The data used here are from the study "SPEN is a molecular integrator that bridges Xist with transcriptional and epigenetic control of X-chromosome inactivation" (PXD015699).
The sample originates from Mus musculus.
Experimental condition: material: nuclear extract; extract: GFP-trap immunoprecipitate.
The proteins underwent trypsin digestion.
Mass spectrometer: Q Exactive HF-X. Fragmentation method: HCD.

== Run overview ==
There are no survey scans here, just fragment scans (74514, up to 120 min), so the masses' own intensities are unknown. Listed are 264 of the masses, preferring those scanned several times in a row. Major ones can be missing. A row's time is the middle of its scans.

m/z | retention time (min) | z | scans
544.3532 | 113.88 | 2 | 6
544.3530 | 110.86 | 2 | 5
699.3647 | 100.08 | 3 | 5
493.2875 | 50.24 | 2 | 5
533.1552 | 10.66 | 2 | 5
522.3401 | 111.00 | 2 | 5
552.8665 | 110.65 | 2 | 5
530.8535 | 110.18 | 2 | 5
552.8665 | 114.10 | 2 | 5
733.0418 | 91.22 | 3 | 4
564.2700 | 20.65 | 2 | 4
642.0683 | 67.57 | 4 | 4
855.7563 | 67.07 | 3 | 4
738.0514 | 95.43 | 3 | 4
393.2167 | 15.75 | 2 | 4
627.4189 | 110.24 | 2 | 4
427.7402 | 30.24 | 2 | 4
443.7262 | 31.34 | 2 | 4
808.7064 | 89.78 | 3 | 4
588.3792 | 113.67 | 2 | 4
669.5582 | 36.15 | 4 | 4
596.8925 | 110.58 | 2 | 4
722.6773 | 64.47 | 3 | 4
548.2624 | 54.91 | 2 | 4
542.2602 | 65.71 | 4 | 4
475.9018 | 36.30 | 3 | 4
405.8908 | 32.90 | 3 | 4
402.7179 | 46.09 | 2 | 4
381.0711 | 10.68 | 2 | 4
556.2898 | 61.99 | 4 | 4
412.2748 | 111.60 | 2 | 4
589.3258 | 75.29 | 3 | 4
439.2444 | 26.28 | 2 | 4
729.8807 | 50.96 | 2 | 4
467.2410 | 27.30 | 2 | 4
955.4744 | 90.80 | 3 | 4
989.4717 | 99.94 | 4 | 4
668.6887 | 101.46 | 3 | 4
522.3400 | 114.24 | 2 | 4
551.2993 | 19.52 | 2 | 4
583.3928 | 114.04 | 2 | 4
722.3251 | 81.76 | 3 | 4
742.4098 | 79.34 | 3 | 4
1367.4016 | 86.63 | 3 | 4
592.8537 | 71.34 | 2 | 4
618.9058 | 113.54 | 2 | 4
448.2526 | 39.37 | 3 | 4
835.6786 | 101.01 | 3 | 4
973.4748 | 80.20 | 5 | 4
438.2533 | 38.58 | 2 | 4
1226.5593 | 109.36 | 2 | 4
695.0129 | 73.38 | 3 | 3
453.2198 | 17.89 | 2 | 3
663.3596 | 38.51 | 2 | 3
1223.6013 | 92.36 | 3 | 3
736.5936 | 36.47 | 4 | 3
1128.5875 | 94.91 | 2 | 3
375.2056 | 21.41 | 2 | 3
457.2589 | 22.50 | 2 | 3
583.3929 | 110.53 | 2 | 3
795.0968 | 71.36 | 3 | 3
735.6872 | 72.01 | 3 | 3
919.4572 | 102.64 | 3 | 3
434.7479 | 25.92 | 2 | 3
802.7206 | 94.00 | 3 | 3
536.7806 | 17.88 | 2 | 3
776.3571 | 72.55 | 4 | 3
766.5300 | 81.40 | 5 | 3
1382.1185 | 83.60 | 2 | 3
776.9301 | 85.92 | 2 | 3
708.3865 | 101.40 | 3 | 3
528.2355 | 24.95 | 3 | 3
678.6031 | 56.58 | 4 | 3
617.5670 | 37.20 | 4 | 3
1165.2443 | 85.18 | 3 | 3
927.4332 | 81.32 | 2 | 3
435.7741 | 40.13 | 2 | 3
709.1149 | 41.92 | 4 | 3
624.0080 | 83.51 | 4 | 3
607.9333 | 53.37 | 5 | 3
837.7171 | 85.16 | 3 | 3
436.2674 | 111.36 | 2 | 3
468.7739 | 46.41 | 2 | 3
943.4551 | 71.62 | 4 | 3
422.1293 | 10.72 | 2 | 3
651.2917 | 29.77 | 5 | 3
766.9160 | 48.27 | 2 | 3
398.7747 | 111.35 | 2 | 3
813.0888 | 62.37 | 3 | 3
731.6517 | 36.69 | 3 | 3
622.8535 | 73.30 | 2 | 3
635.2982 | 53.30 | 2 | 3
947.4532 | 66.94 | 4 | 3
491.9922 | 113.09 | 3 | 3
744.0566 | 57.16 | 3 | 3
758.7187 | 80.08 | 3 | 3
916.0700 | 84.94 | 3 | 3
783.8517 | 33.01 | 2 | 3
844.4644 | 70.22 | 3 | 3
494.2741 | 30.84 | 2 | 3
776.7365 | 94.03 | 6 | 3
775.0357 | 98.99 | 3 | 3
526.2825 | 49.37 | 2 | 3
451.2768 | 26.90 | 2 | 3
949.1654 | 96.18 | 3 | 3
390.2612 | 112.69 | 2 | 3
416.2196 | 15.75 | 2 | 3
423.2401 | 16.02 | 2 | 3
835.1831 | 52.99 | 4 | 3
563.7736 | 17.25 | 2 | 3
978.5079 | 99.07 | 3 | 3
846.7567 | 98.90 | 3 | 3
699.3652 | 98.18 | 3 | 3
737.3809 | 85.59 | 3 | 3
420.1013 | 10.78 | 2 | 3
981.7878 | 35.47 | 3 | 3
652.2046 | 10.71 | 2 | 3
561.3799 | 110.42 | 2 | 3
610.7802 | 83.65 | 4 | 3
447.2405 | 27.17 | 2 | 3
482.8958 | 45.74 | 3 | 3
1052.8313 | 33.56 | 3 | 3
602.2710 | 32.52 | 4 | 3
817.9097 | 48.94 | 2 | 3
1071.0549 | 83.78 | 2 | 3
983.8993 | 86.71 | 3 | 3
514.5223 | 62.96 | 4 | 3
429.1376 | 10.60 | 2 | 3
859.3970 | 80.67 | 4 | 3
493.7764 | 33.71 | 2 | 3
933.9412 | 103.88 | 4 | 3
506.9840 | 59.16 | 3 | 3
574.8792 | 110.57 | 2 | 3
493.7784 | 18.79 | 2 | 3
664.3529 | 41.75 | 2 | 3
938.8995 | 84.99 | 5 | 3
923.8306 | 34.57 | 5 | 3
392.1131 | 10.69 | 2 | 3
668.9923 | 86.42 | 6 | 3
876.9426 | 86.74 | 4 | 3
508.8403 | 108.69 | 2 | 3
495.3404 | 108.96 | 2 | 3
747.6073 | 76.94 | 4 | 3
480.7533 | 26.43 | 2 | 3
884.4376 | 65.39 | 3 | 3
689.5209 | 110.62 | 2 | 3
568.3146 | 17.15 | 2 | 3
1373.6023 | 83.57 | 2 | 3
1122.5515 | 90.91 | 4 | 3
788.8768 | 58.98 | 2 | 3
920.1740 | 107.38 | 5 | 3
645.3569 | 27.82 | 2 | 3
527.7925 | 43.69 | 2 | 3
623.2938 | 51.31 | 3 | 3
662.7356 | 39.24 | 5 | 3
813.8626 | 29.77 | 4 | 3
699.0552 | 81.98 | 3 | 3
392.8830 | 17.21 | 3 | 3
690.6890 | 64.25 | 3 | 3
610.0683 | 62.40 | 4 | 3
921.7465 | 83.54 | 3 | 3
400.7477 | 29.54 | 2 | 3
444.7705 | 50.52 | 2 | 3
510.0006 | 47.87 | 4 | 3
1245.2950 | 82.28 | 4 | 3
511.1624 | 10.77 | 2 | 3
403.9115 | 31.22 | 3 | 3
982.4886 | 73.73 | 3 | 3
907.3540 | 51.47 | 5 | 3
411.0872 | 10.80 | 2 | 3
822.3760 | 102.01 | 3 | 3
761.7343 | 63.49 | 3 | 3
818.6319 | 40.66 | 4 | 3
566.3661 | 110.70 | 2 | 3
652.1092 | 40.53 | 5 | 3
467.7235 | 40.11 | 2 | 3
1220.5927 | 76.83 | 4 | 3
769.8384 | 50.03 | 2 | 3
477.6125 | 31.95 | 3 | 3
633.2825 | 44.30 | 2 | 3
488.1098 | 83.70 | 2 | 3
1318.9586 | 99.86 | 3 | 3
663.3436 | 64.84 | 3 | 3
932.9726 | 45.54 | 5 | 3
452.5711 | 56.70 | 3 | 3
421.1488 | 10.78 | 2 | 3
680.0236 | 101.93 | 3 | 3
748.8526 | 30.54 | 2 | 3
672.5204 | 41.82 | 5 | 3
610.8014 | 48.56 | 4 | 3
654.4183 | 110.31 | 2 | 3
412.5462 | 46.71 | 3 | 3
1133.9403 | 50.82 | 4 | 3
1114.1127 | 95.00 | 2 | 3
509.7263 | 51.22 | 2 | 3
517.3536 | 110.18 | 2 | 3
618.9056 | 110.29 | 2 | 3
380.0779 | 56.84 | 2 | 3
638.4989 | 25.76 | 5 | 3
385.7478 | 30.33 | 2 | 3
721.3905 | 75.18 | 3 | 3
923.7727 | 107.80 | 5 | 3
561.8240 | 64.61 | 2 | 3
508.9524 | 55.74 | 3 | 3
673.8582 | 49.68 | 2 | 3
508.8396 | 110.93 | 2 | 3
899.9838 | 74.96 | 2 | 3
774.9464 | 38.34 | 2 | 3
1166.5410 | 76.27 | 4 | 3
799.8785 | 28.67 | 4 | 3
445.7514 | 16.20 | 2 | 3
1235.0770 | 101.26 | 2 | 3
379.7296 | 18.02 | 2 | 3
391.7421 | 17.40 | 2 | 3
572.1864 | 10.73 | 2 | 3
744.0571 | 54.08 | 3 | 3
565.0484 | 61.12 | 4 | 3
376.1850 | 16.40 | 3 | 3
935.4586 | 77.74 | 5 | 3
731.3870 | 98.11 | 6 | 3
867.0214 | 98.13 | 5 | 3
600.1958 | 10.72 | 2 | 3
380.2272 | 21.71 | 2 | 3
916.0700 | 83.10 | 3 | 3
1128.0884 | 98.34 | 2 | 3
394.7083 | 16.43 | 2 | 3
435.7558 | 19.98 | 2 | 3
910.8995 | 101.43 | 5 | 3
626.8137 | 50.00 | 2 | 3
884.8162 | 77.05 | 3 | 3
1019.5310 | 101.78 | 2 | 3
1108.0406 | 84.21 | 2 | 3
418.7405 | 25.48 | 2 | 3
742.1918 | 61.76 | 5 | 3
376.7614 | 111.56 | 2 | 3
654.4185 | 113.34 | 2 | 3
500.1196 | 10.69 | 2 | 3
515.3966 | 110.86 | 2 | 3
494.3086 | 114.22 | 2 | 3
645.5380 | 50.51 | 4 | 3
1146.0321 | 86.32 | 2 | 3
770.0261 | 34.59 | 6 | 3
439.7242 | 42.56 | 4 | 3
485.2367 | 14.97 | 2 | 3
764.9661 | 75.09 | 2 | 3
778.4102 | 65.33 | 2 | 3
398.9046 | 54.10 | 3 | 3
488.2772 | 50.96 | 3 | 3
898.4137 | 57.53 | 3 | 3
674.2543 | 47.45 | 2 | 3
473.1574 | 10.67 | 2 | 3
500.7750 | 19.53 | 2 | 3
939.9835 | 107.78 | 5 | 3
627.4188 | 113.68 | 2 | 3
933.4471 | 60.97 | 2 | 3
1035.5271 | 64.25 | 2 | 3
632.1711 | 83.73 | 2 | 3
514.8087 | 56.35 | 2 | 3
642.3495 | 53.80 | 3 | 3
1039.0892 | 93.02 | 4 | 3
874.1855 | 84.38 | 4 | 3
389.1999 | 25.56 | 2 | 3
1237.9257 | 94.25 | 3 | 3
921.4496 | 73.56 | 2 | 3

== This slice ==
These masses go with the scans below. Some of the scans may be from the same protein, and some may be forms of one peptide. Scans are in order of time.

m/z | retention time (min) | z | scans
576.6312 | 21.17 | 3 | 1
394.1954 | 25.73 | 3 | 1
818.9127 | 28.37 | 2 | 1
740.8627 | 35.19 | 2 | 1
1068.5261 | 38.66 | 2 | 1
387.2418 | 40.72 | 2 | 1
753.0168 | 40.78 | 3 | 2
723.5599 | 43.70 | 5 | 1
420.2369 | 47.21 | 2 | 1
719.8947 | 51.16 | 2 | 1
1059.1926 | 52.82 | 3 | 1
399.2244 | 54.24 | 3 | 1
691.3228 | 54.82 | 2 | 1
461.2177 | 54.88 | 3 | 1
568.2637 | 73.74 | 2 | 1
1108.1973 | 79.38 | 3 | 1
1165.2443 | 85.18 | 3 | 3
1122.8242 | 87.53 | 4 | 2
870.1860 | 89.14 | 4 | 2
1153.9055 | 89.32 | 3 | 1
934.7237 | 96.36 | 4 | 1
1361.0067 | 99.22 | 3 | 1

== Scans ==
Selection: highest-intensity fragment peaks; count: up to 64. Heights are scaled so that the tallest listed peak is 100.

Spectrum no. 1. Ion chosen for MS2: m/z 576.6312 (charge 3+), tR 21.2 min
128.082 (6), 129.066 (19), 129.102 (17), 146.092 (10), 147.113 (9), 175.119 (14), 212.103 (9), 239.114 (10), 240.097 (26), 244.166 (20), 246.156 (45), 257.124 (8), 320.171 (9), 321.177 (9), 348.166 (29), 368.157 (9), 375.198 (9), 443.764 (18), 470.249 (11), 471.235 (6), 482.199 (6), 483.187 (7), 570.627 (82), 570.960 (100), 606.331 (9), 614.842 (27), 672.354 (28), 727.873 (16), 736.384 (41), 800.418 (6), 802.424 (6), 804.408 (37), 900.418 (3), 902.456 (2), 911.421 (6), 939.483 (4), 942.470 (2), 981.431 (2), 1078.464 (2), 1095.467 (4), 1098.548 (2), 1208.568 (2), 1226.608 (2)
Call: QQQDQVDRNIKEAR (high)
Source protein: Non-POU domain-containing octamer-binding protein (Nono, Q99K48)
Ion assignments: 175.119 -> y1; 246.156 -> y2; 375.198 -> y3; 443.764 -> y7 2+; 614.842 -> y10 2+; 672.354 -> y11 2+; 736.384 -> y12 2+; 800.418 -> y13 2+; 257.124 -> b2; 606.331 -> y10-NH3 2+; 727.873 -> y12-NH3 2+; 239.114 -> b2-H2O; 240.097 -> b2-NH3; 368.157 -> b3-NH3; 482.199 -> b4-H2O; 483.187 -> b4-NH3; 981.431 -> b8-NH3; 1208.568 -> b10-NH3; 570.627 -> precursor-H2O 3+; 570.960 -> precursor-NH3 3+

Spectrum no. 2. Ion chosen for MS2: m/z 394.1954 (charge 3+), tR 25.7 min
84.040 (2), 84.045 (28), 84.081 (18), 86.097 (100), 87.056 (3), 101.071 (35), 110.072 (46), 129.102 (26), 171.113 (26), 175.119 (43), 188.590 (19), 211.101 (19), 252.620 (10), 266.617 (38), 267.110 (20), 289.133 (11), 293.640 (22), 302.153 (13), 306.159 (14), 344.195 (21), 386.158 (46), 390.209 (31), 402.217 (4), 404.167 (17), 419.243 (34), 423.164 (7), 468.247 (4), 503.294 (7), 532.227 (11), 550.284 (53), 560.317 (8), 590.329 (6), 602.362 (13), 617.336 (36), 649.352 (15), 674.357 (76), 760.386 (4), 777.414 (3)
Call: HEHQVMLMR (high)
Source protein: Non-POU domain-containing octamer-binding protein (Nono, Q99K48)
Ion assignments: 175.119 -> y1; 306.159 -> y2; 419.243 -> y3; 550.284 -> y4; 649.352 -> y5; 777.414 -> y6; 267.110 -> b2; 404.167 -> b3; 532.227 -> b4; 266.617 -> b4 2+; 289.133 -> y2-NH3; 402.217 -> y3-NH3; 760.386 -> y6-NH3; 386.158 -> b3-H2O; 84.045 -> imm E-H2O; 86.097 -> imm L/I; 101.071 -> imm Q; 110.072 -> imm H

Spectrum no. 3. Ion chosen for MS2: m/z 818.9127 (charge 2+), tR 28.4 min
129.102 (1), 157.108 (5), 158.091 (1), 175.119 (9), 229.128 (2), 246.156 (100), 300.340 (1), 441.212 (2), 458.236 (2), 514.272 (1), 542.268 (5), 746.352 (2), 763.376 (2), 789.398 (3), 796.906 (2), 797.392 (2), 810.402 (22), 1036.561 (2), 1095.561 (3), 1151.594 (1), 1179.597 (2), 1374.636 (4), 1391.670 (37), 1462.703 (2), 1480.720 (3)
Call: RQQEGFKGTFPDAR (high)
Source protein: Non-POU domain-containing octamer-binding protein (Nono, Q99K48)
Ion assignments: 175.119 -> y1; 246.156 -> y2; 458.236 -> y4; 763.376 -> y7; 1095.561 -> y10; 1480.720 -> y13; 542.268 -> b4; 746.352 -> b6; 1179.597 -> b10; 1391.670 -> b12; 1462.703 -> b13; 157.108 -> y1-H2O; 158.091 -> y1-NH3; 229.128 -> y2-NH3; 441.212 -> y4-NH3; 1374.636 -> b12-NH3; 514.272 -> a4; 1151.594 -> a10; 810.402 -> precursor-NH3 2+

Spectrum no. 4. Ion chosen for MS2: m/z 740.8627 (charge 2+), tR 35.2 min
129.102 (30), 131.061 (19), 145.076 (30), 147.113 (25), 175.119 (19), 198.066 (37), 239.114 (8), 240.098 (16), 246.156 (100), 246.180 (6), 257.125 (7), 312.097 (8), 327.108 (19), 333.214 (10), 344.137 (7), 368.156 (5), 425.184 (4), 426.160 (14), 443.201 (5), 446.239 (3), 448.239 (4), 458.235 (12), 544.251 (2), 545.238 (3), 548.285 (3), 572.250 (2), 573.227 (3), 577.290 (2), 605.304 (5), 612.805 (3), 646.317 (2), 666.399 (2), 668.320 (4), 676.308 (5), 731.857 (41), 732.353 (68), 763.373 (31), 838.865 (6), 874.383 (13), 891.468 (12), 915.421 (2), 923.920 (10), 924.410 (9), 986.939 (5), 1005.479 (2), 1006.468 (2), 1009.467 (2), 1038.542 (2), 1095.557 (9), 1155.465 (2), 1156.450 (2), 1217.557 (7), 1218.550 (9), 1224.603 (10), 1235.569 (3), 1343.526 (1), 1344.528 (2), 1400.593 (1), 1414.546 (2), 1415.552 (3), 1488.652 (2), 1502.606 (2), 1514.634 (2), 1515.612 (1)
Against scan 3, this peptide measures about 156.10 Da lighter. Recurring here: that scan's y1, y2, y4, y7 and y10. Shifted by that mass: scan 3's b12 to 1235.569 (b11 here).
Call: QQEGFKGTFPDAR (high)
Source protein: Non-POU domain-containing octamer-binding protein (Nono, Q99K48)
Ion assignments: 175.119 -> y1; 246.156 -> y2; 458.235 -> y4; 605.304 -> y5; 763.373 -> y7; 891.468 -> y8; 446.239 -> y8 2+; 1038.542 -> y9; 1095.557 -> y10; 548.285 -> y10 2+; 1224.603 -> y11; 612.805 -> y11 2+; 257.125 -> b2; 1235.569 -> b11; 668.320 -> y12-NH3 2+; 239.114 -> b2-H2O; 240.098 -> b2-NH3; 368.156 -> b3-H2O; 426.160 -> b4-NH3; 572.250 -> b5-H2O; 573.227 -> b5-NH3; 1005.479 -> b9-H2O; 1006.468 -> b9-NH3; 1217.557 -> b11-H2O; 1218.550 -> b11-NH3; 731.857 -> precursor-H2O 2+; 732.353 -> precursor-NH3 2+

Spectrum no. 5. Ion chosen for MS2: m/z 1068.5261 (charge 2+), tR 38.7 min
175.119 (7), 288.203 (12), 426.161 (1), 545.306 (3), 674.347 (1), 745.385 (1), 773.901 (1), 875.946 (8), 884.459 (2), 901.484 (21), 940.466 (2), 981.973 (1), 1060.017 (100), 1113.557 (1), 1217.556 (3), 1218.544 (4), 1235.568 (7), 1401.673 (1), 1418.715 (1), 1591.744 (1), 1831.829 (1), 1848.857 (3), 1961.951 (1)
Against scan 4, this peptide measures about 655.33 Da heavier. Shared peaks include scan 4's b11 and y1. Shifted by that mass, divided by the ion's charge: that scan's y2 to 901.484 (y7 here), y4 to 1113.557 (y9 here), y8 2+ to 773.901 (y13 2+ here), y10 2+ to 875.946 (y15 2+ here), y11 2+ to 940.466 (y16 2+ here).
Call: QQEGFKGTFPDAREQEIR (high)
Source protein: Non-POU domain-containing octamer-binding protein (Nono, Q99K48)
Ion assignments: 175.119 -> y1; 288.203 -> y2; 545.306 -> y4; 674.347 -> y5; 901.484 -> y7; 1113.557 -> y9; 773.901 -> y13 2+; 875.946 -> y15 2+; 940.466 -> y16 2+; 1235.568 -> b11; 1591.744 -> b14; 1848.857 -> b16; 884.459 -> y7-NH3; 1401.673 -> y12-NH3; 426.161 -> b4-NH3; 1217.556 -> b11-H2O; 1218.544 -> b11-NH3; 1831.829 -> b16-NH3; 1060.017 -> precursor-NH3 2+

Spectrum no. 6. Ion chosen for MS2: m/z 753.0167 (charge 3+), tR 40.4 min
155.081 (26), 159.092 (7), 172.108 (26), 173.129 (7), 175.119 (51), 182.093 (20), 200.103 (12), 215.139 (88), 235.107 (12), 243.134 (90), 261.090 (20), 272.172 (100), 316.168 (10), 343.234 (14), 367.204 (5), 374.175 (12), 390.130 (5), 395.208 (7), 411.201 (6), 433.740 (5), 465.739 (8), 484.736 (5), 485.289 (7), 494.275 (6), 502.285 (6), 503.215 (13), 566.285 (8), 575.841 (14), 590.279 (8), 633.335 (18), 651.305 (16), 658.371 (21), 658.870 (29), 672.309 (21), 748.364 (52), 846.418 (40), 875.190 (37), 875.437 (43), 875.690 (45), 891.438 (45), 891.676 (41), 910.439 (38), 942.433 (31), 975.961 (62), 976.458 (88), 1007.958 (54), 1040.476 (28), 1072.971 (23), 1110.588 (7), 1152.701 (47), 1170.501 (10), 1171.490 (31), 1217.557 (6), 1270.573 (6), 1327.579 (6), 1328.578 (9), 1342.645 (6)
Call: LEMEMEAARHEHQVM(+15.99)LMR (low) / LEMEMEAARHEHQVMLM(+15.99)R (very low)
Localization is not certain.
Source protein: Non-POU domain-containing octamer-binding protein (Nono, Q99K48)
Ion assignments, assuming the first: 175.119 -> y1; 566.285 -> y4; 465.739 -> y7 2+; 942.433 -> y15 2+; 1007.958 -> y16 2+; 672.309 -> y16 3+; 243.134 -> b2; 374.175 -> b3; 503.215 -> b4; 1327.579 -> b11; 976.458 -> b16 2+; 502.285 -> y4-CH4SO; 433.740 -> y7-CH4SO 2+; 590.279 -> y9-NH3 2+; 910.439 -> y15-CH4SO 2+; 975.961 -> y16-CH4SO 2+; 215.139 -> a2; 390.130 -> EME internal; 1328.578 -> b11 13C

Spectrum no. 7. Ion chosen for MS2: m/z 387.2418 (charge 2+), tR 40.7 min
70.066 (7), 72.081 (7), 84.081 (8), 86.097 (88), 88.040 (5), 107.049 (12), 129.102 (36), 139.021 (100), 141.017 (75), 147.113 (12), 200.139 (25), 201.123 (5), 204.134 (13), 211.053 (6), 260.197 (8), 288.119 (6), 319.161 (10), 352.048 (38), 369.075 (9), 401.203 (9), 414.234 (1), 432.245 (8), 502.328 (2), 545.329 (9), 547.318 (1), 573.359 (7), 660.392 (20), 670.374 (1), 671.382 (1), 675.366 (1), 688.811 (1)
Call: LSAELLK (fairly high)
Source protein: Coilin (Coil, Q5SU73) (or a close relative)
Ion assignments: 147.113 -> y1; 260.197 -> y2; 502.328 -> y4; 573.359 -> y5; 660.392 -> y6; 201.123 -> b2; 401.203 -> b4; 129.102 -> y1-H2O; 288.119 -> SAE internal; 84.081 -> imm K-NH3; 86.097 -> imm L/I

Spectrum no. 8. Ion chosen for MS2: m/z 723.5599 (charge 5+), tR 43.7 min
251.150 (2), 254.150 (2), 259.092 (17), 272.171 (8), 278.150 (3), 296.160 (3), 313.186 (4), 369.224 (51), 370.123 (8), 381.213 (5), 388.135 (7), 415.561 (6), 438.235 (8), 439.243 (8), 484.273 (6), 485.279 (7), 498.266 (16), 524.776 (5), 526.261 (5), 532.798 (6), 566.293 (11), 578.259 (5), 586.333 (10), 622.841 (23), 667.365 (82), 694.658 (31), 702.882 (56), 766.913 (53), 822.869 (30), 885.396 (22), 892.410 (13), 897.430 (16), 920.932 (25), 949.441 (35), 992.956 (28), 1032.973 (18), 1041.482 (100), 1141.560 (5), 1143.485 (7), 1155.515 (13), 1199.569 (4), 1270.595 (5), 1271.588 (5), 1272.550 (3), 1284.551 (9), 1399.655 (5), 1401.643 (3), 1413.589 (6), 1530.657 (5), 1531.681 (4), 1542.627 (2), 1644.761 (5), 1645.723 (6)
Call: ALREKGPSQPPTAAQPSGPVNMEETRPEGGYFSK (fairly high)
Source protein: PALM2-AKAP2 fusion protein (Pakap, O54931)
Ion assignments: 381.213 -> y3; 1141.560 -> y10; 1270.595 -> y11; 1399.655 -> y12; 822.869 -> y14 2+; 920.932 -> y16 2+; 949.441 -> y17 2+; 992.956 -> y18 2+; 1041.482 -> y19 2+; 694.658 -> y19 3+; 484.273 -> b9 2+; 532.798 -> b10 2+; 667.365 -> b13 2+; 702.882 -> b14 2+; 766.913 -> b15 2+; 526.261 -> y4-H2O; 1032.973 -> y19-NH3 2+; 622.841 -> b12-H2O 2+; 254.150 -> GPV internal; 259.092 -> EE internal; 278.150 -> PPT-H2O internal; 296.160 -> PPT internal; 438.235 -> PPTAA internal; 566.293 -> PPTAAQ internal; 1271.588 -> y11 13C
Another precursor seems to contribute: STHSLLEEEEEEEEEPPR/3 at m/z 723.65, with 272.171 -> y2; 369.224 -> y3; 498.266 -> y4; 885.396 -> y7; 897.430 -> b8; 1143.485 -> y9; 1155.515 -> b10; 1284.551 -> b11

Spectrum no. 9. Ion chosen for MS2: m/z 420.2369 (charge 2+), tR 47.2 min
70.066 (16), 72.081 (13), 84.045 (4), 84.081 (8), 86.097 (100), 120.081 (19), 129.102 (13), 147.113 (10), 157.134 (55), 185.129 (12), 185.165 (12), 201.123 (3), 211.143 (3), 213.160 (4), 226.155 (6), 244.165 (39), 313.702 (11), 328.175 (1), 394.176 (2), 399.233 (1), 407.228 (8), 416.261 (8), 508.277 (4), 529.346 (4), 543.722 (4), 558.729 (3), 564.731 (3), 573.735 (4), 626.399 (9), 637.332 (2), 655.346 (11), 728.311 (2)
Call: ALFTYPK (high)
Source protein: Anaphase-promoting complex subunit 16 (Anapc16, Q9CPV2)
Ion assignments: 147.113 -> y1; 244.165 -> y2; 407.228 -> y3; 508.277 -> y4; 655.346 -> y5; 328.175 -> y5 2+; 185.129 -> b2; 129.102 -> y1-H2O; 226.155 -> y2-H2O; 637.332 -> y5-H2O; 157.134 -> a2; 70.066 -> imm P; 84.081 -> imm K-NH3; 86.097 -> imm L/I; 120.081 -> imm F

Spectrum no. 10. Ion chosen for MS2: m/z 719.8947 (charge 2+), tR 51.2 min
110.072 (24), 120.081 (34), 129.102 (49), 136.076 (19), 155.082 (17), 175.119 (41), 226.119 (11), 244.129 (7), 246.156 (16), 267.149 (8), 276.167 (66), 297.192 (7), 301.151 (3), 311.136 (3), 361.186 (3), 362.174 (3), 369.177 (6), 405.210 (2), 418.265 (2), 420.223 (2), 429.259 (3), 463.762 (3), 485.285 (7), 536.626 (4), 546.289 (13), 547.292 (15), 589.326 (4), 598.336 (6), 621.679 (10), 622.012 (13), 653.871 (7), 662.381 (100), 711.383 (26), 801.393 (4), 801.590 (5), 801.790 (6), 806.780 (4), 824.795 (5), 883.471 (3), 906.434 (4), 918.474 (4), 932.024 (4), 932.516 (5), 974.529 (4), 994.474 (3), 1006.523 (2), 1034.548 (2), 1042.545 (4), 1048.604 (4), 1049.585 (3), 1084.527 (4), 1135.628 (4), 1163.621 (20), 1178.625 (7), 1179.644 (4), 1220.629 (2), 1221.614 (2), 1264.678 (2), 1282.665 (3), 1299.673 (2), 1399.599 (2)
Call: DKGFGFIRLETR (fairly high)
Source protein: Non-POU domain-containing octamer-binding protein (Nono, Q99K48)
Ion assignments: 175.119 -> y1; 276.167 -> y2; 405.210 -> y3; 598.336 -> y10 2+; 662.381 -> y11 2+; 244.129 -> b2; 301.151 -> b3; 1163.621 -> b10; 1264.678 -> b11; 1178.625 -> y10-NH3; 589.326 -> y10-H2O 2+; 653.871 -> y11-NH3 2+; 226.119 -> b2-H2O; 1135.628 -> a10; 711.383 -> precursor-NH3 2+; 120.081 -> imm F

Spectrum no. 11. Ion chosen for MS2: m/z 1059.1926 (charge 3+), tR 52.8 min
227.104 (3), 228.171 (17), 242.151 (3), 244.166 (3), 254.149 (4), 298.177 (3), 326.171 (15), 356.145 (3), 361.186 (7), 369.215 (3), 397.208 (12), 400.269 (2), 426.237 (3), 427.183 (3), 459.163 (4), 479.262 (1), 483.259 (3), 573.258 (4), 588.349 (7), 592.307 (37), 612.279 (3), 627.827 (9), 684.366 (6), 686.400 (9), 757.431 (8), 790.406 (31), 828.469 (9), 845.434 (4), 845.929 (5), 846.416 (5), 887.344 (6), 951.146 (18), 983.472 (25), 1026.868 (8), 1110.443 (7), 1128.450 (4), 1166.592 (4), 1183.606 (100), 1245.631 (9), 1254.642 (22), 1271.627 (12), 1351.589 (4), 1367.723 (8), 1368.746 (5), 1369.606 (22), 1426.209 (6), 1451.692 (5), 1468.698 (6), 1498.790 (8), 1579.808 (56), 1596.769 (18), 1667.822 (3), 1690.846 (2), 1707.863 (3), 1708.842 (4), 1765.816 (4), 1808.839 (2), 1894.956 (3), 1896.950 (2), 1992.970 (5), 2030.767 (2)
Call: VKPPPS(+79.97)PTTEGPSLQPDLAPEEAAGTQRPK (fairly high)
Source protein: PALM2-AKAP2 fusion protein (Pakap, O54931)
Ion assignments: 244.166 -> y2; 400.269 -> y3; 686.400 -> y6; 757.431 -> y7; 828.469 -> y8; 479.262 -> y9 2+; 1183.606 -> y11; 592.307 -> y11 2+; 1254.642 -> y12; 627.827 -> y12 2+; 1367.723 -> y13; 684.366 -> y13 2+; 1579.808 -> y15; 790.406 -> y15 2+; 1707.863 -> y16; 1245.631 -> y24 2+; 983.472 -> y28 3+; 228.171 -> b2; 1468.698 -> b14; 1596.769 -> b15; 1808.839 -> b17; 1992.970 -> b19; 1166.592 -> y11-NH3; 1690.846 -> y16-NH3; 845.434 -> y16-H2O 2+; 845.929 -> y16-NH3 2+; 588.349 -> b6-H3PO4; 1451.692 -> b14-NH3; 1498.790 -> b15-H3PO4; 227.104 -> PE internal; 242.151 -> LQ internal; 298.177 -> PSL internal; 326.171 -> PDL internal; 356.145 -> PEE internal; 397.208 -> PDLA internal; 426.237 -> PSLQ internal; 427.183 -> APEE internal; 459.163 -> PPPS(+79.97) internal

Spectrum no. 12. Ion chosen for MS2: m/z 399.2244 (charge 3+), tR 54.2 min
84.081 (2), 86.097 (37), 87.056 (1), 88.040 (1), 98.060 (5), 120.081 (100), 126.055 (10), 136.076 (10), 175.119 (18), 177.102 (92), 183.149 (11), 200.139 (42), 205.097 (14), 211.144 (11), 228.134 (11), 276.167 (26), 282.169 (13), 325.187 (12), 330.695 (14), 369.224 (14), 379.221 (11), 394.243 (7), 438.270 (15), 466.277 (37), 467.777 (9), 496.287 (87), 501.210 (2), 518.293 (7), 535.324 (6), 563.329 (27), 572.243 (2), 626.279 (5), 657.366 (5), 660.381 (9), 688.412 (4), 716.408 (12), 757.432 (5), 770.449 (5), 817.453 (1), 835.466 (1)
Call: GFGFIRLETR (high)
Source protein: Non-POU domain-containing octamer-binding protein (Nono, Q99K48)
Ion assignments: 175.119 -> y1; 276.167 -> y2; 518.293 -> y4; 394.243 -> y6 2+; 467.777 -> y7 2+; 496.287 -> y8 2+; 205.097 -> b2; 657.366 -> y5-NH3; 770.449 -> y6-NH3; 177.102 -> a2; 86.097 -> imm L/I; 120.081 -> imm F
Another precursor seems to contribute: NLPLPPPPPPR/3 at m/z 398.90, with 228.134 -> b2; 325.187 -> b3; 369.224 -> y3; 438.270 -> b4; 466.277 -> y4; 535.324 -> b5; 563.329 -> y5; 660.381 -> y6; 757.432 -> y7

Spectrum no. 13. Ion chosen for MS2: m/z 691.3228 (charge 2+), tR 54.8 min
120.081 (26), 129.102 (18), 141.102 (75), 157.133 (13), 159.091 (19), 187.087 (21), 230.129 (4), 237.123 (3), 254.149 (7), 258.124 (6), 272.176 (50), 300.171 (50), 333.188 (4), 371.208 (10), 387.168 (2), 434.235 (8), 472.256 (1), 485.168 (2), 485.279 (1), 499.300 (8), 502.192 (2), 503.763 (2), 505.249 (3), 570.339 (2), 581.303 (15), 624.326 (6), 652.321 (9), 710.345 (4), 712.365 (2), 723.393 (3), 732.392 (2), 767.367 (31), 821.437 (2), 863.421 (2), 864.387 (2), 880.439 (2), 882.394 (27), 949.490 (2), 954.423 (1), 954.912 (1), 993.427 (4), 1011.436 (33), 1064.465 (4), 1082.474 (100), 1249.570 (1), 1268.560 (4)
Call: LWAEDGEFTSAR (high)
Source protein: PALM2-AKAP2 fusion protein (Pakap, O54931)
Ion assignments: 333.188 -> y3; 434.235 -> y4; 581.303 -> y5; 710.345 -> y6; 767.367 -> y7; 882.394 -> y8; 1011.436 -> y9; 1082.474 -> y10; 1268.560 -> y11; 300.171 -> b2; 371.208 -> b3; 864.387 -> y8-H2O; 993.427 -> y9-H2O; 1064.465 -> y10-H2O; 272.176 -> a2; 230.129 -> WA-CO internal; 258.124 -> WA internal; 387.168 -> WAE internal; 502.192 -> WAED internal; 120.081 -> imm F; 159.091 -> imm W
Another precursor seems to contribute: AIEMERGNFGGSFAGSFGGAGGHAPGVAR/4 at m/z 691.83, with 499.300 -> y5; 570.339 -> y6; 821.437 -> y9; 949.490 -> y11

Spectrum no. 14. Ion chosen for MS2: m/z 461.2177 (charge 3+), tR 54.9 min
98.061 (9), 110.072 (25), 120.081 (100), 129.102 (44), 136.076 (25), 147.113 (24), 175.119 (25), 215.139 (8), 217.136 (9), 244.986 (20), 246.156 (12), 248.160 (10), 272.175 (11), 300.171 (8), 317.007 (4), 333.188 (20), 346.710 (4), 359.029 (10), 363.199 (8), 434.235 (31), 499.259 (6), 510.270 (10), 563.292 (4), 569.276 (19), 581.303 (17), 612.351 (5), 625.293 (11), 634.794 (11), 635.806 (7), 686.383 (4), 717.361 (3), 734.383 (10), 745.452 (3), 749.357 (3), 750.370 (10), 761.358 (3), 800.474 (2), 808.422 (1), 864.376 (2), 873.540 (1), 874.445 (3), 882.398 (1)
The same neutral mass as scan 13, in a different charge state and at about the same time. The peaks in common include that scan's b2, y3, y4, y5 and y8.
Call: LWAEDGEFTSAR (high)
Source protein: PALM2-AKAP2 fusion protein (Pakap, O54931)
Ion assignments: 175.119 -> y1; 246.156 -> y2; 333.188 -> y3; 434.235 -> y4; 581.303 -> y5; 882.398 -> y8; 300.171 -> b2; 563.292 -> y5-H2O; 749.357 -> y7-H2O; 272.175 -> a2; 120.081 -> imm F
Another precursor seems to contribute: INRDLFDFSTR/3 at m/z 461.91, with 363.199 -> y3; 499.259 -> b4; 510.270 -> y4; 612.351 -> b5; 625.293 -> y5; 874.445 -> b7

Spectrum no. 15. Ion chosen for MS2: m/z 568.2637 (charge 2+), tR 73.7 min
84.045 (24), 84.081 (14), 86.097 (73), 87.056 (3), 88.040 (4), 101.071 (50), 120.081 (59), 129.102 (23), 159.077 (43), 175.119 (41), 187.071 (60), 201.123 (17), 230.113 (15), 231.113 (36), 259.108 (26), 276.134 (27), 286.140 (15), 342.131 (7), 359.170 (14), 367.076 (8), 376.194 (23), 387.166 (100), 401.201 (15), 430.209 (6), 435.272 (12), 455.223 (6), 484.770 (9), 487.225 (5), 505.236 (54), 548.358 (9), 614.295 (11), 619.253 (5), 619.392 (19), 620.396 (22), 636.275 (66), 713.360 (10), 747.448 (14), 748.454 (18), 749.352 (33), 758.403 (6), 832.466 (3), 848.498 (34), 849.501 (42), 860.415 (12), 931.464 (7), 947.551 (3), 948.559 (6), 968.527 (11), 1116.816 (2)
Call: (-17.03)-QFQLMENSR (high)
Source protein: PALM2-AKAP2 fusion protein (Pakap, O54931)
Ion assignments: 175.119 -> y1; 376.194 -> y3; 505.236 -> y4; 636.275 -> y5; 259.108 -> b2; 387.166 -> b3; 487.225 -> y4-H2O; 619.253 -> y5-NH3; 430.209 -> y7-H2O 2+; 84.045 -> a1; 231.113 -> a2; 359.170 -> a3; 276.134 -> FQ internal; 86.097 -> imm L/I; 87.056 -> imm N; 101.071 -> imm Q; 120.081 -> imm F
Another precursor seems to contribute: DAVTQALFLR/2 at m/z 567.32, with 187.071 -> b2; 286.140 -> b3; 435.272 -> y3; 548.358 -> y4; 619.392 -> y5; 747.448 -> y6; 848.498 -> y7

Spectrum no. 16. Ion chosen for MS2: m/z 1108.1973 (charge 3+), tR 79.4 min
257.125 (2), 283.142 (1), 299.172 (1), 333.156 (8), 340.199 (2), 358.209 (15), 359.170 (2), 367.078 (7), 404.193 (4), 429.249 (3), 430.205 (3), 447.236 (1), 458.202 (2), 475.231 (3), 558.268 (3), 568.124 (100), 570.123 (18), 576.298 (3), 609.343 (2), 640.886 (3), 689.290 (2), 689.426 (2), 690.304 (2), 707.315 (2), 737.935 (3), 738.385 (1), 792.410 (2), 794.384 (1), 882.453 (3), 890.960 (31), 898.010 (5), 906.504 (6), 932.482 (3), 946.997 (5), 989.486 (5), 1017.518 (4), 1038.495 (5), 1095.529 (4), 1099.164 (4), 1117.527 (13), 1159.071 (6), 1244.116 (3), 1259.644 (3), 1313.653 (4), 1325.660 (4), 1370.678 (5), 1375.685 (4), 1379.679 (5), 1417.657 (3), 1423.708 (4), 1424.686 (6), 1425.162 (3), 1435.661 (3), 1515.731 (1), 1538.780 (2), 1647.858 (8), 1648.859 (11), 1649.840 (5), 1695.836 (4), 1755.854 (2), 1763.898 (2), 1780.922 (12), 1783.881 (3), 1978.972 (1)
Call: FGQAATMEGIGAIGGT(+79.97)PPAFNRPAPGAEFAPNK (fairly high)
Source protein: Non-POU domain-containing octamer-binding protein (Nono, Q99K48)
Ion assignments: 358.209 -> y3; 429.249 -> y4; 1780.922 -> y17; 890.960 -> y17 2+; 1038.495 -> y20 2+; 1159.071 -> y23 2+; 1244.116 -> y25 2+; 1424.686 -> y28 2+; 333.156 -> b3; 404.193 -> b4; 475.231 -> b5; 707.315 -> b7; 340.199 -> y3-H2O; 1763.898 -> y17-NH3; 882.453 -> y17-NH3 2+; 932.482 -> y18-H3PO4 2+; 989.486 -> y20-H3PO4 2+; 1259.644 -> y26-H3PO4 2+; 1375.685 -> y28-H3PO4 2+; 458.202 -> b5-NH3; 558.268 -> b6-H2O; 690.304 -> b7-NH3; 447.236 -> a5; 257.125 -> GQA internal; 283.142 -> APN internal; 299.172 -> GIGA internal

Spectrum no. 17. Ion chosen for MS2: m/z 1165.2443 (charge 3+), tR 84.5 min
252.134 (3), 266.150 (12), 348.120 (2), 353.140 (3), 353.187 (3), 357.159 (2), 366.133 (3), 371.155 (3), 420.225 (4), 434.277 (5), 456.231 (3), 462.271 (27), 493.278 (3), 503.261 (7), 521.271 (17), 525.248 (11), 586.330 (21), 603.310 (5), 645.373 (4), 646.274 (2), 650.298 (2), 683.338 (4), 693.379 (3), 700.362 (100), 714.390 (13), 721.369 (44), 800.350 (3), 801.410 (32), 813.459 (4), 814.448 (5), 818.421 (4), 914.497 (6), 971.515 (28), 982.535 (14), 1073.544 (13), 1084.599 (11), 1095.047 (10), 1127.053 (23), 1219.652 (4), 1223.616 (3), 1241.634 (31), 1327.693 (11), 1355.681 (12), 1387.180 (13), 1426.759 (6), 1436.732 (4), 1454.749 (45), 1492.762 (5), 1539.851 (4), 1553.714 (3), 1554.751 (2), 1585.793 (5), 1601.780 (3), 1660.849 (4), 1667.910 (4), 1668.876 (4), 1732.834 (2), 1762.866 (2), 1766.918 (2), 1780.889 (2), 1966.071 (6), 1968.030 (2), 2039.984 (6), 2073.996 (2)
Call: GAMPPAPVPPGTPAPPGPATM(+15.99)MPDGTLGLTPPTTER (low) / GAMPPAPVPPGTPAPPGPATMM(+15.99)PDGTLGLTPPTTER (very low)
Localization is not certain.
Source protein: Non-POU domain-containing octamer-binding protein (Nono, Q99K48)
Ion assignments, assuming the first: 603.310 -> y5; 700.362 -> y6; 801.410 -> y7; 914.497 -> y8; 971.515 -> y9; 1084.599 -> y10; 1454.749 -> y14; 1585.793 -> y15; 1732.834 -> y16; 1127.053 -> y22 2+; 1387.180 -> y28 2+; 357.159 -> b4; 525.248 -> b6; 721.369 -> b8; 818.421 -> b9; 1073.544 -> b12; 1241.634 -> b14; 1492.762 -> b17; 1660.849 -> b19; 2039.984 -> b22; 683.338 -> y6-NH3; 1095.047 -> y22-CH4SO 2+; 1223.616 -> b14-H2O; 693.379 -> a8; 252.134 -> PPG internal; 266.150 -> PPA internal; 371.155 -> PDGT internal; 420.225 -> PAPPG internal; 462.271 -> PPAPV internal; 521.271 -> PPGTPA internal

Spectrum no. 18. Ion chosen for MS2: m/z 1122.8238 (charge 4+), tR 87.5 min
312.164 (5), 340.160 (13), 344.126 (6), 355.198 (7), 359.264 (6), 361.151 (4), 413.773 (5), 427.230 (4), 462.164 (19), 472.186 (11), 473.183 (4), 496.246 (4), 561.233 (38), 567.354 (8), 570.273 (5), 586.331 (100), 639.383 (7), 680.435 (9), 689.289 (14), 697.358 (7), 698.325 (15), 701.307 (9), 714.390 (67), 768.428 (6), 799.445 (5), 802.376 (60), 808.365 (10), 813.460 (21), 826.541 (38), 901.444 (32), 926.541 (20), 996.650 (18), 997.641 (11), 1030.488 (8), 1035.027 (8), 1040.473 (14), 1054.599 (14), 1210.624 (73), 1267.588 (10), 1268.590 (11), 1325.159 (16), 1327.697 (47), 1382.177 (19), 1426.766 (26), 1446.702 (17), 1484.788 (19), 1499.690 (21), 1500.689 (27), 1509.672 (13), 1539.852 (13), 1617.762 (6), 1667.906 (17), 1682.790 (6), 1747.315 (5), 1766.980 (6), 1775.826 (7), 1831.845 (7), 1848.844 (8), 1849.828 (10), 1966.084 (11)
Call: ALDRCSEGSFLLTTFPRPVTVEPMDQLDDEEGLPEKLVIK (low)
Source protein: Non-POU domain-containing octamer-binding protein (Nono, Q99K48), if the peptide is right
Ion assignments: 359.264 -> y3; 826.541 -> y7; 413.773 -> y7 2+; 996.650 -> y9; 1484.788 -> y13; 799.445 -> y14 2+; 1035.027 -> y18 2+; 1210.624 -> b22 2+; 1382.177 -> b25 2+; 1617.762 -> b29 2+; 1831.845 -> b33 2+

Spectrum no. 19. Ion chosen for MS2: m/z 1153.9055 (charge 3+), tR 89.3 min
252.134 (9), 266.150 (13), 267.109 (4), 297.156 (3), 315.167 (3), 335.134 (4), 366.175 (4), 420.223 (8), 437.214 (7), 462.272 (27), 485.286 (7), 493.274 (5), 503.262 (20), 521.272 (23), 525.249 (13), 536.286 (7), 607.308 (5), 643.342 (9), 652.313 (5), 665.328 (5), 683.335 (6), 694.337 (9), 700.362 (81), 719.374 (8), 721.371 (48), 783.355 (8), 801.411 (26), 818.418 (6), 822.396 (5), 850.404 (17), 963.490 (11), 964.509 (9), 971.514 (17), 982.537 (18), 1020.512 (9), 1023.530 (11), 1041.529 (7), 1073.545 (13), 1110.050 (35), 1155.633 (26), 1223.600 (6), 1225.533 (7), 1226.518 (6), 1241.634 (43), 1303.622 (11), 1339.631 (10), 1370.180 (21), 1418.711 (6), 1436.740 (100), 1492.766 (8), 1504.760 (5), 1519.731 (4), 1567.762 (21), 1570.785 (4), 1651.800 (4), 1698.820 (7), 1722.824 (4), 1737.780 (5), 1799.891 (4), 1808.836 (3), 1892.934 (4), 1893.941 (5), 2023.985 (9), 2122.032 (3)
Call: GAMPPAPVPPGTPAPPGPATMMPD(-18.01)GTLGLTPPTTER (very low) / GAMPPAPVPPGTPAPPGPATMMPDGT(-18.01)LGLTPPTTER (very low)
Localization is not certain.
Source protein: Non-POU domain-containing octamer-binding protein (Nono, Q99K48), if the peptide is right
Ion assignments, assuming the first: 700.362 -> y6; 801.411 -> y7; 971.514 -> y9; 1436.740 -> y14; 1698.820 -> y16; 2122.032 -> y21; 1110.050 -> y22 2+; 1370.180 -> y28 2+; 525.249 -> b6; 721.371 -> b8; 818.418 -> b9; 1073.545 -> b12; 1241.634 -> b14; 1492.766 -> b17; 1892.934 -> b21; 2023.985 -> b22; 683.335 -> y6-NH3; 252.134 -> PPG internal; 266.150 -> PPA internal; 420.223 -> PAPPG internal; 462.272 -> PPAPV internal; 521.272 -> PPGTPA internal; 1893.941 -> b21 13C

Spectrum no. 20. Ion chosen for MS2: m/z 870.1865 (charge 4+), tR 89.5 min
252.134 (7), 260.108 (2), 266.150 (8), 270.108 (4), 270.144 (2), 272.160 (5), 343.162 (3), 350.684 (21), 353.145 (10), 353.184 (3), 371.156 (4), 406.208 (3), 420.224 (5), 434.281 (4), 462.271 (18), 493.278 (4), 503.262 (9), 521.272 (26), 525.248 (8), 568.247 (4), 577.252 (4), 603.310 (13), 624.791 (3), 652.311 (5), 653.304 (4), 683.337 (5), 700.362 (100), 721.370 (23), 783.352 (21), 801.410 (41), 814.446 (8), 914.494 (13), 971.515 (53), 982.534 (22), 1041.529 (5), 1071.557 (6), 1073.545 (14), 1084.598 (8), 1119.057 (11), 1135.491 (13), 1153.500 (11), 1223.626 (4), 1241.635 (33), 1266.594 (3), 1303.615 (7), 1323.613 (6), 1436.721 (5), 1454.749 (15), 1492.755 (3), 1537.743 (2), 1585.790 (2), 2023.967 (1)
Call: GAMPPAPVPPGTPAPPGPATMMPDGTLGLTPPTTER (fairly high)
Source protein: Non-POU domain-containing octamer-binding protein (Nono, Q99K48)
Ion assignments: 603.310 -> y5; 700.362 -> y6; 350.684 -> y6 2+; 801.410 -> y7; 914.494 -> y8; 971.515 -> y9; 1084.598 -> y10; 1454.749 -> y14; 1585.790 -> y15; 1119.057 -> y22 2+; 260.108 -> b3; 525.248 -> b6; 721.370 -> b8; 1073.545 -> b12; 1241.635 -> b14; 1492.755 -> b17; 2023.967 -> b22; 683.337 -> y6-NH3; 1223.626 -> b14-H2O; 252.134 -> PPG internal; 266.150 -> PPA internal; 270.108 -> PDG internal; 270.144 -> TPA internal; 272.160 -> GTL internal; 353.184 -> PPGT internal; 371.156 -> PDGT internal; 420.224 -> PAPPG internal; 462.271 -> PPAPV internal; 521.272 -> PPGTPA internal

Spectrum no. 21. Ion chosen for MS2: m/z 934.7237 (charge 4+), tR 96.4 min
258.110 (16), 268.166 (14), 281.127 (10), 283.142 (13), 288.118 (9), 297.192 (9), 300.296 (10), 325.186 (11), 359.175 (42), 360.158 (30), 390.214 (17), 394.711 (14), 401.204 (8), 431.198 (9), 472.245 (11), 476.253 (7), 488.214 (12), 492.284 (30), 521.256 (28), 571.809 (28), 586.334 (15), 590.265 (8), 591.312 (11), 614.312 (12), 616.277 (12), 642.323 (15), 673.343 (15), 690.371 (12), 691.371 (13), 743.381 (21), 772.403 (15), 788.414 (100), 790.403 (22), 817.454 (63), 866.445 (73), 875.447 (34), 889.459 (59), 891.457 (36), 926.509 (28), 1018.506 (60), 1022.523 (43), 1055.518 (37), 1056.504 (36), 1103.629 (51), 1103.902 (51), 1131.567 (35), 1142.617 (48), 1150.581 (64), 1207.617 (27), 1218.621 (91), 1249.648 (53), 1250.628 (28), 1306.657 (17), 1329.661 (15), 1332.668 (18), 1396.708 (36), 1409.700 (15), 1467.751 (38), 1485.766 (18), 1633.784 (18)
Call: NMLEGASAGFLKPTGLFAGQGGSGPGLSLETPGIMGWK at M+2 (fairly high)
Source protein: Coilin (Coil, Q5SU73)
Ion assignments: 390.214 -> y3; 521.256 -> y4; 788.414 -> y7; 394.711 -> y7 2+; 889.459 -> y8; 1018.506 -> y9; 1218.621 -> y11; 1485.766 -> y14; 359.175 -> b3; 488.214 -> b4; 616.277 -> b6; 1467.751 -> y14-H2O; 1150.581 -> y24-NH3 2+; 258.110 -> EGA internal; 268.166 -> PGL internal; 325.186 -> GPGL internal; 431.198 -> MLEG internal

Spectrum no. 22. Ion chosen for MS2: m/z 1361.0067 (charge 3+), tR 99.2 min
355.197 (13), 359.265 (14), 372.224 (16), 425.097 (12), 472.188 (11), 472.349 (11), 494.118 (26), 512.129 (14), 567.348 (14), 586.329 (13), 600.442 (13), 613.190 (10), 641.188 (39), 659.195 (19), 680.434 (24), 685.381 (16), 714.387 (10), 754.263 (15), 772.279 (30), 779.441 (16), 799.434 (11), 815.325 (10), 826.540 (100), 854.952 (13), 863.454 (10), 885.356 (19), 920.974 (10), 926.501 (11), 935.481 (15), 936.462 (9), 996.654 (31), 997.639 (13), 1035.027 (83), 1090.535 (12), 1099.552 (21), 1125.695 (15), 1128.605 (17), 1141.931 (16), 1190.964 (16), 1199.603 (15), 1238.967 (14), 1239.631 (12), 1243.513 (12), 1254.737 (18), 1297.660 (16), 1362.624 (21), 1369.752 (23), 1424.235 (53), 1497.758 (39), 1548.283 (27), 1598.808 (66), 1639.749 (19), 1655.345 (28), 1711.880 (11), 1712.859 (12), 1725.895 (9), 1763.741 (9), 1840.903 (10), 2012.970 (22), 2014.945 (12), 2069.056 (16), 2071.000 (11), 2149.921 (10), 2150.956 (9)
Call: C(+47.98)SEGSFLLTTFPRPVTVEPMDQLDDEEGLPEKLVIK (fairly high)
Source protein: Non-POU domain-containing octamer-binding protein (Nono, Q99K48)
Ion assignments: 359.265 -> y3; 472.349 -> y4; 600.442 -> y5; 826.540 -> y7; 996.654 -> y9; 1125.695 -> y10; 1254.737 -> y11; 1369.752 -> y12; 685.381 -> y12 2+; 799.434 -> y14 2+; 1725.895 -> y15; 863.454 -> y15 2+; 920.974 -> y16 2+; 2069.056 -> y18; 1035.027 -> y18 2+; 1099.552 -> y19 2+; 1199.603 -> y21 2+; 1297.660 -> y23 2+; 1424.235 -> y25 2+; 1497.758 -> y26 2+; 1548.283 -> y27 2+; 1598.808 -> y28 2+; 1655.345 -> y29 2+; 1711.880 -> y30 2+; 425.097 -> b4; 512.129 -> b5; 659.195 -> b6; 772.279 -> b7; 885.356 -> b8; 2012.970 -> b18; 854.952 -> y15-NH3 2+; 1090.535 -> y19-H2O 2+; 494.118 -> b5-H2O; 641.188 -> b6-H2O; 754.263 -> b7-H2O; 355.197 -> PEK internal; 567.348 -> PEKLV internal; 680.434 -> PEKLVI internal

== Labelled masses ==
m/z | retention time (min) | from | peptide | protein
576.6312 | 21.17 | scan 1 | QQQDQVDRNIKEAR | Nono
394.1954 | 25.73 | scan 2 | HEHQVMLMR | Nono
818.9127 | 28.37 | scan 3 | RQQEGFKGTFPDAR | Nono
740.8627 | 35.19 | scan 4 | QQEGFKGTFPDAR | Nono
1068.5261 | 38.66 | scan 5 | QQEGFKGTFPDAREQEIR | Nono
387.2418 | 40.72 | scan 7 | LSAELLK | Coil (or a close relative)
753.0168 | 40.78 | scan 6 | LEMEMEAARHEHQVM(+15.99)LMR (site uncertain) | Nono
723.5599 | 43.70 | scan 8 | ALREKGPSQPPTAAQPSGPVNMEETRPEGGYFSK | Pakap
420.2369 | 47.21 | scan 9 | ALFTYPK | Anapc16
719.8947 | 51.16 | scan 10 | DKGFGFIRLETR | Nono
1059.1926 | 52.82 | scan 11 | VKPPPS(+79.97)PTTEGPSLQPDLAPEEAAGTQRPK | Pakap
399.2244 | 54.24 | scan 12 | GFGFIRLETR | Nono
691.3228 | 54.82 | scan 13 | LWAEDGEFTSAR | Pakap
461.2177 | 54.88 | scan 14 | LWAEDGEFTSAR | Pakap
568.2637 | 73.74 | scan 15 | (-17.03)-QFQLMENSR | Pakap
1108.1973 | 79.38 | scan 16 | FGQAATMEGIGAIGGT(+79.97)PPAFNRPAPGAEFAPNK | Nono
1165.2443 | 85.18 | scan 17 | GAMPPAPVPPGTPAPPGPATM(+15.99)MPDGTLGLTPPTTER (site uncertain) | Nono
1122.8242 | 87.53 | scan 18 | ALDRCSEGSFLLTTFPRPVTVEPMDQLDDEEGLPEKLVIK (uncertain) | Nono, if the peptide is right
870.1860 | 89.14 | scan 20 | GAMPPAPVPPGTPAPPGPATMMPDGTLGLTPPTTER | Nono
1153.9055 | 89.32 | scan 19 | GAMPPAPVPPGTPAPPGPATMMPD(-18.01)GTLGLTPPTTER (only a guess) | Nono, if the peptide is right
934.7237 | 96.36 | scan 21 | NMLEGASAGFLKPTGLFAGQGGSGPGLSLETPGIMGWK at M+2 | Coil
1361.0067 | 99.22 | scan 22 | C(+47.98)SEGSFLLTTFPRPVTVEPMDQLDDEEGLPEKLVIK | Nono

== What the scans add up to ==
- Scans 1, 2, 3, 4, 5, 6, 10, 12, 16, 17, 20 and 22: 11 peptides of Non-POU domain-containing octamer-binding protein (Nono, Q99K48). These scans cover residues 110-121, 210-245, 282-295, 298-315, 367-385 and 401-469 of its 473 residues. Scans 18 and 19 may belong here too.
- Scans 7 and 21: 2 peptides of Coilin (Coil, Q5SU73). These scans cover residues 272-278 and 329-366 of its 570 residues. 1 of the peptides could also come from a close relative.
- Scans 8, 11, 13, 14 and 15: 4 peptides of PALM2-AKAP2 fusion protein (Pakap, O54931). These scans cover residues 546-554, 647-658, 866-899 and 990-1019 of its 1089 residues.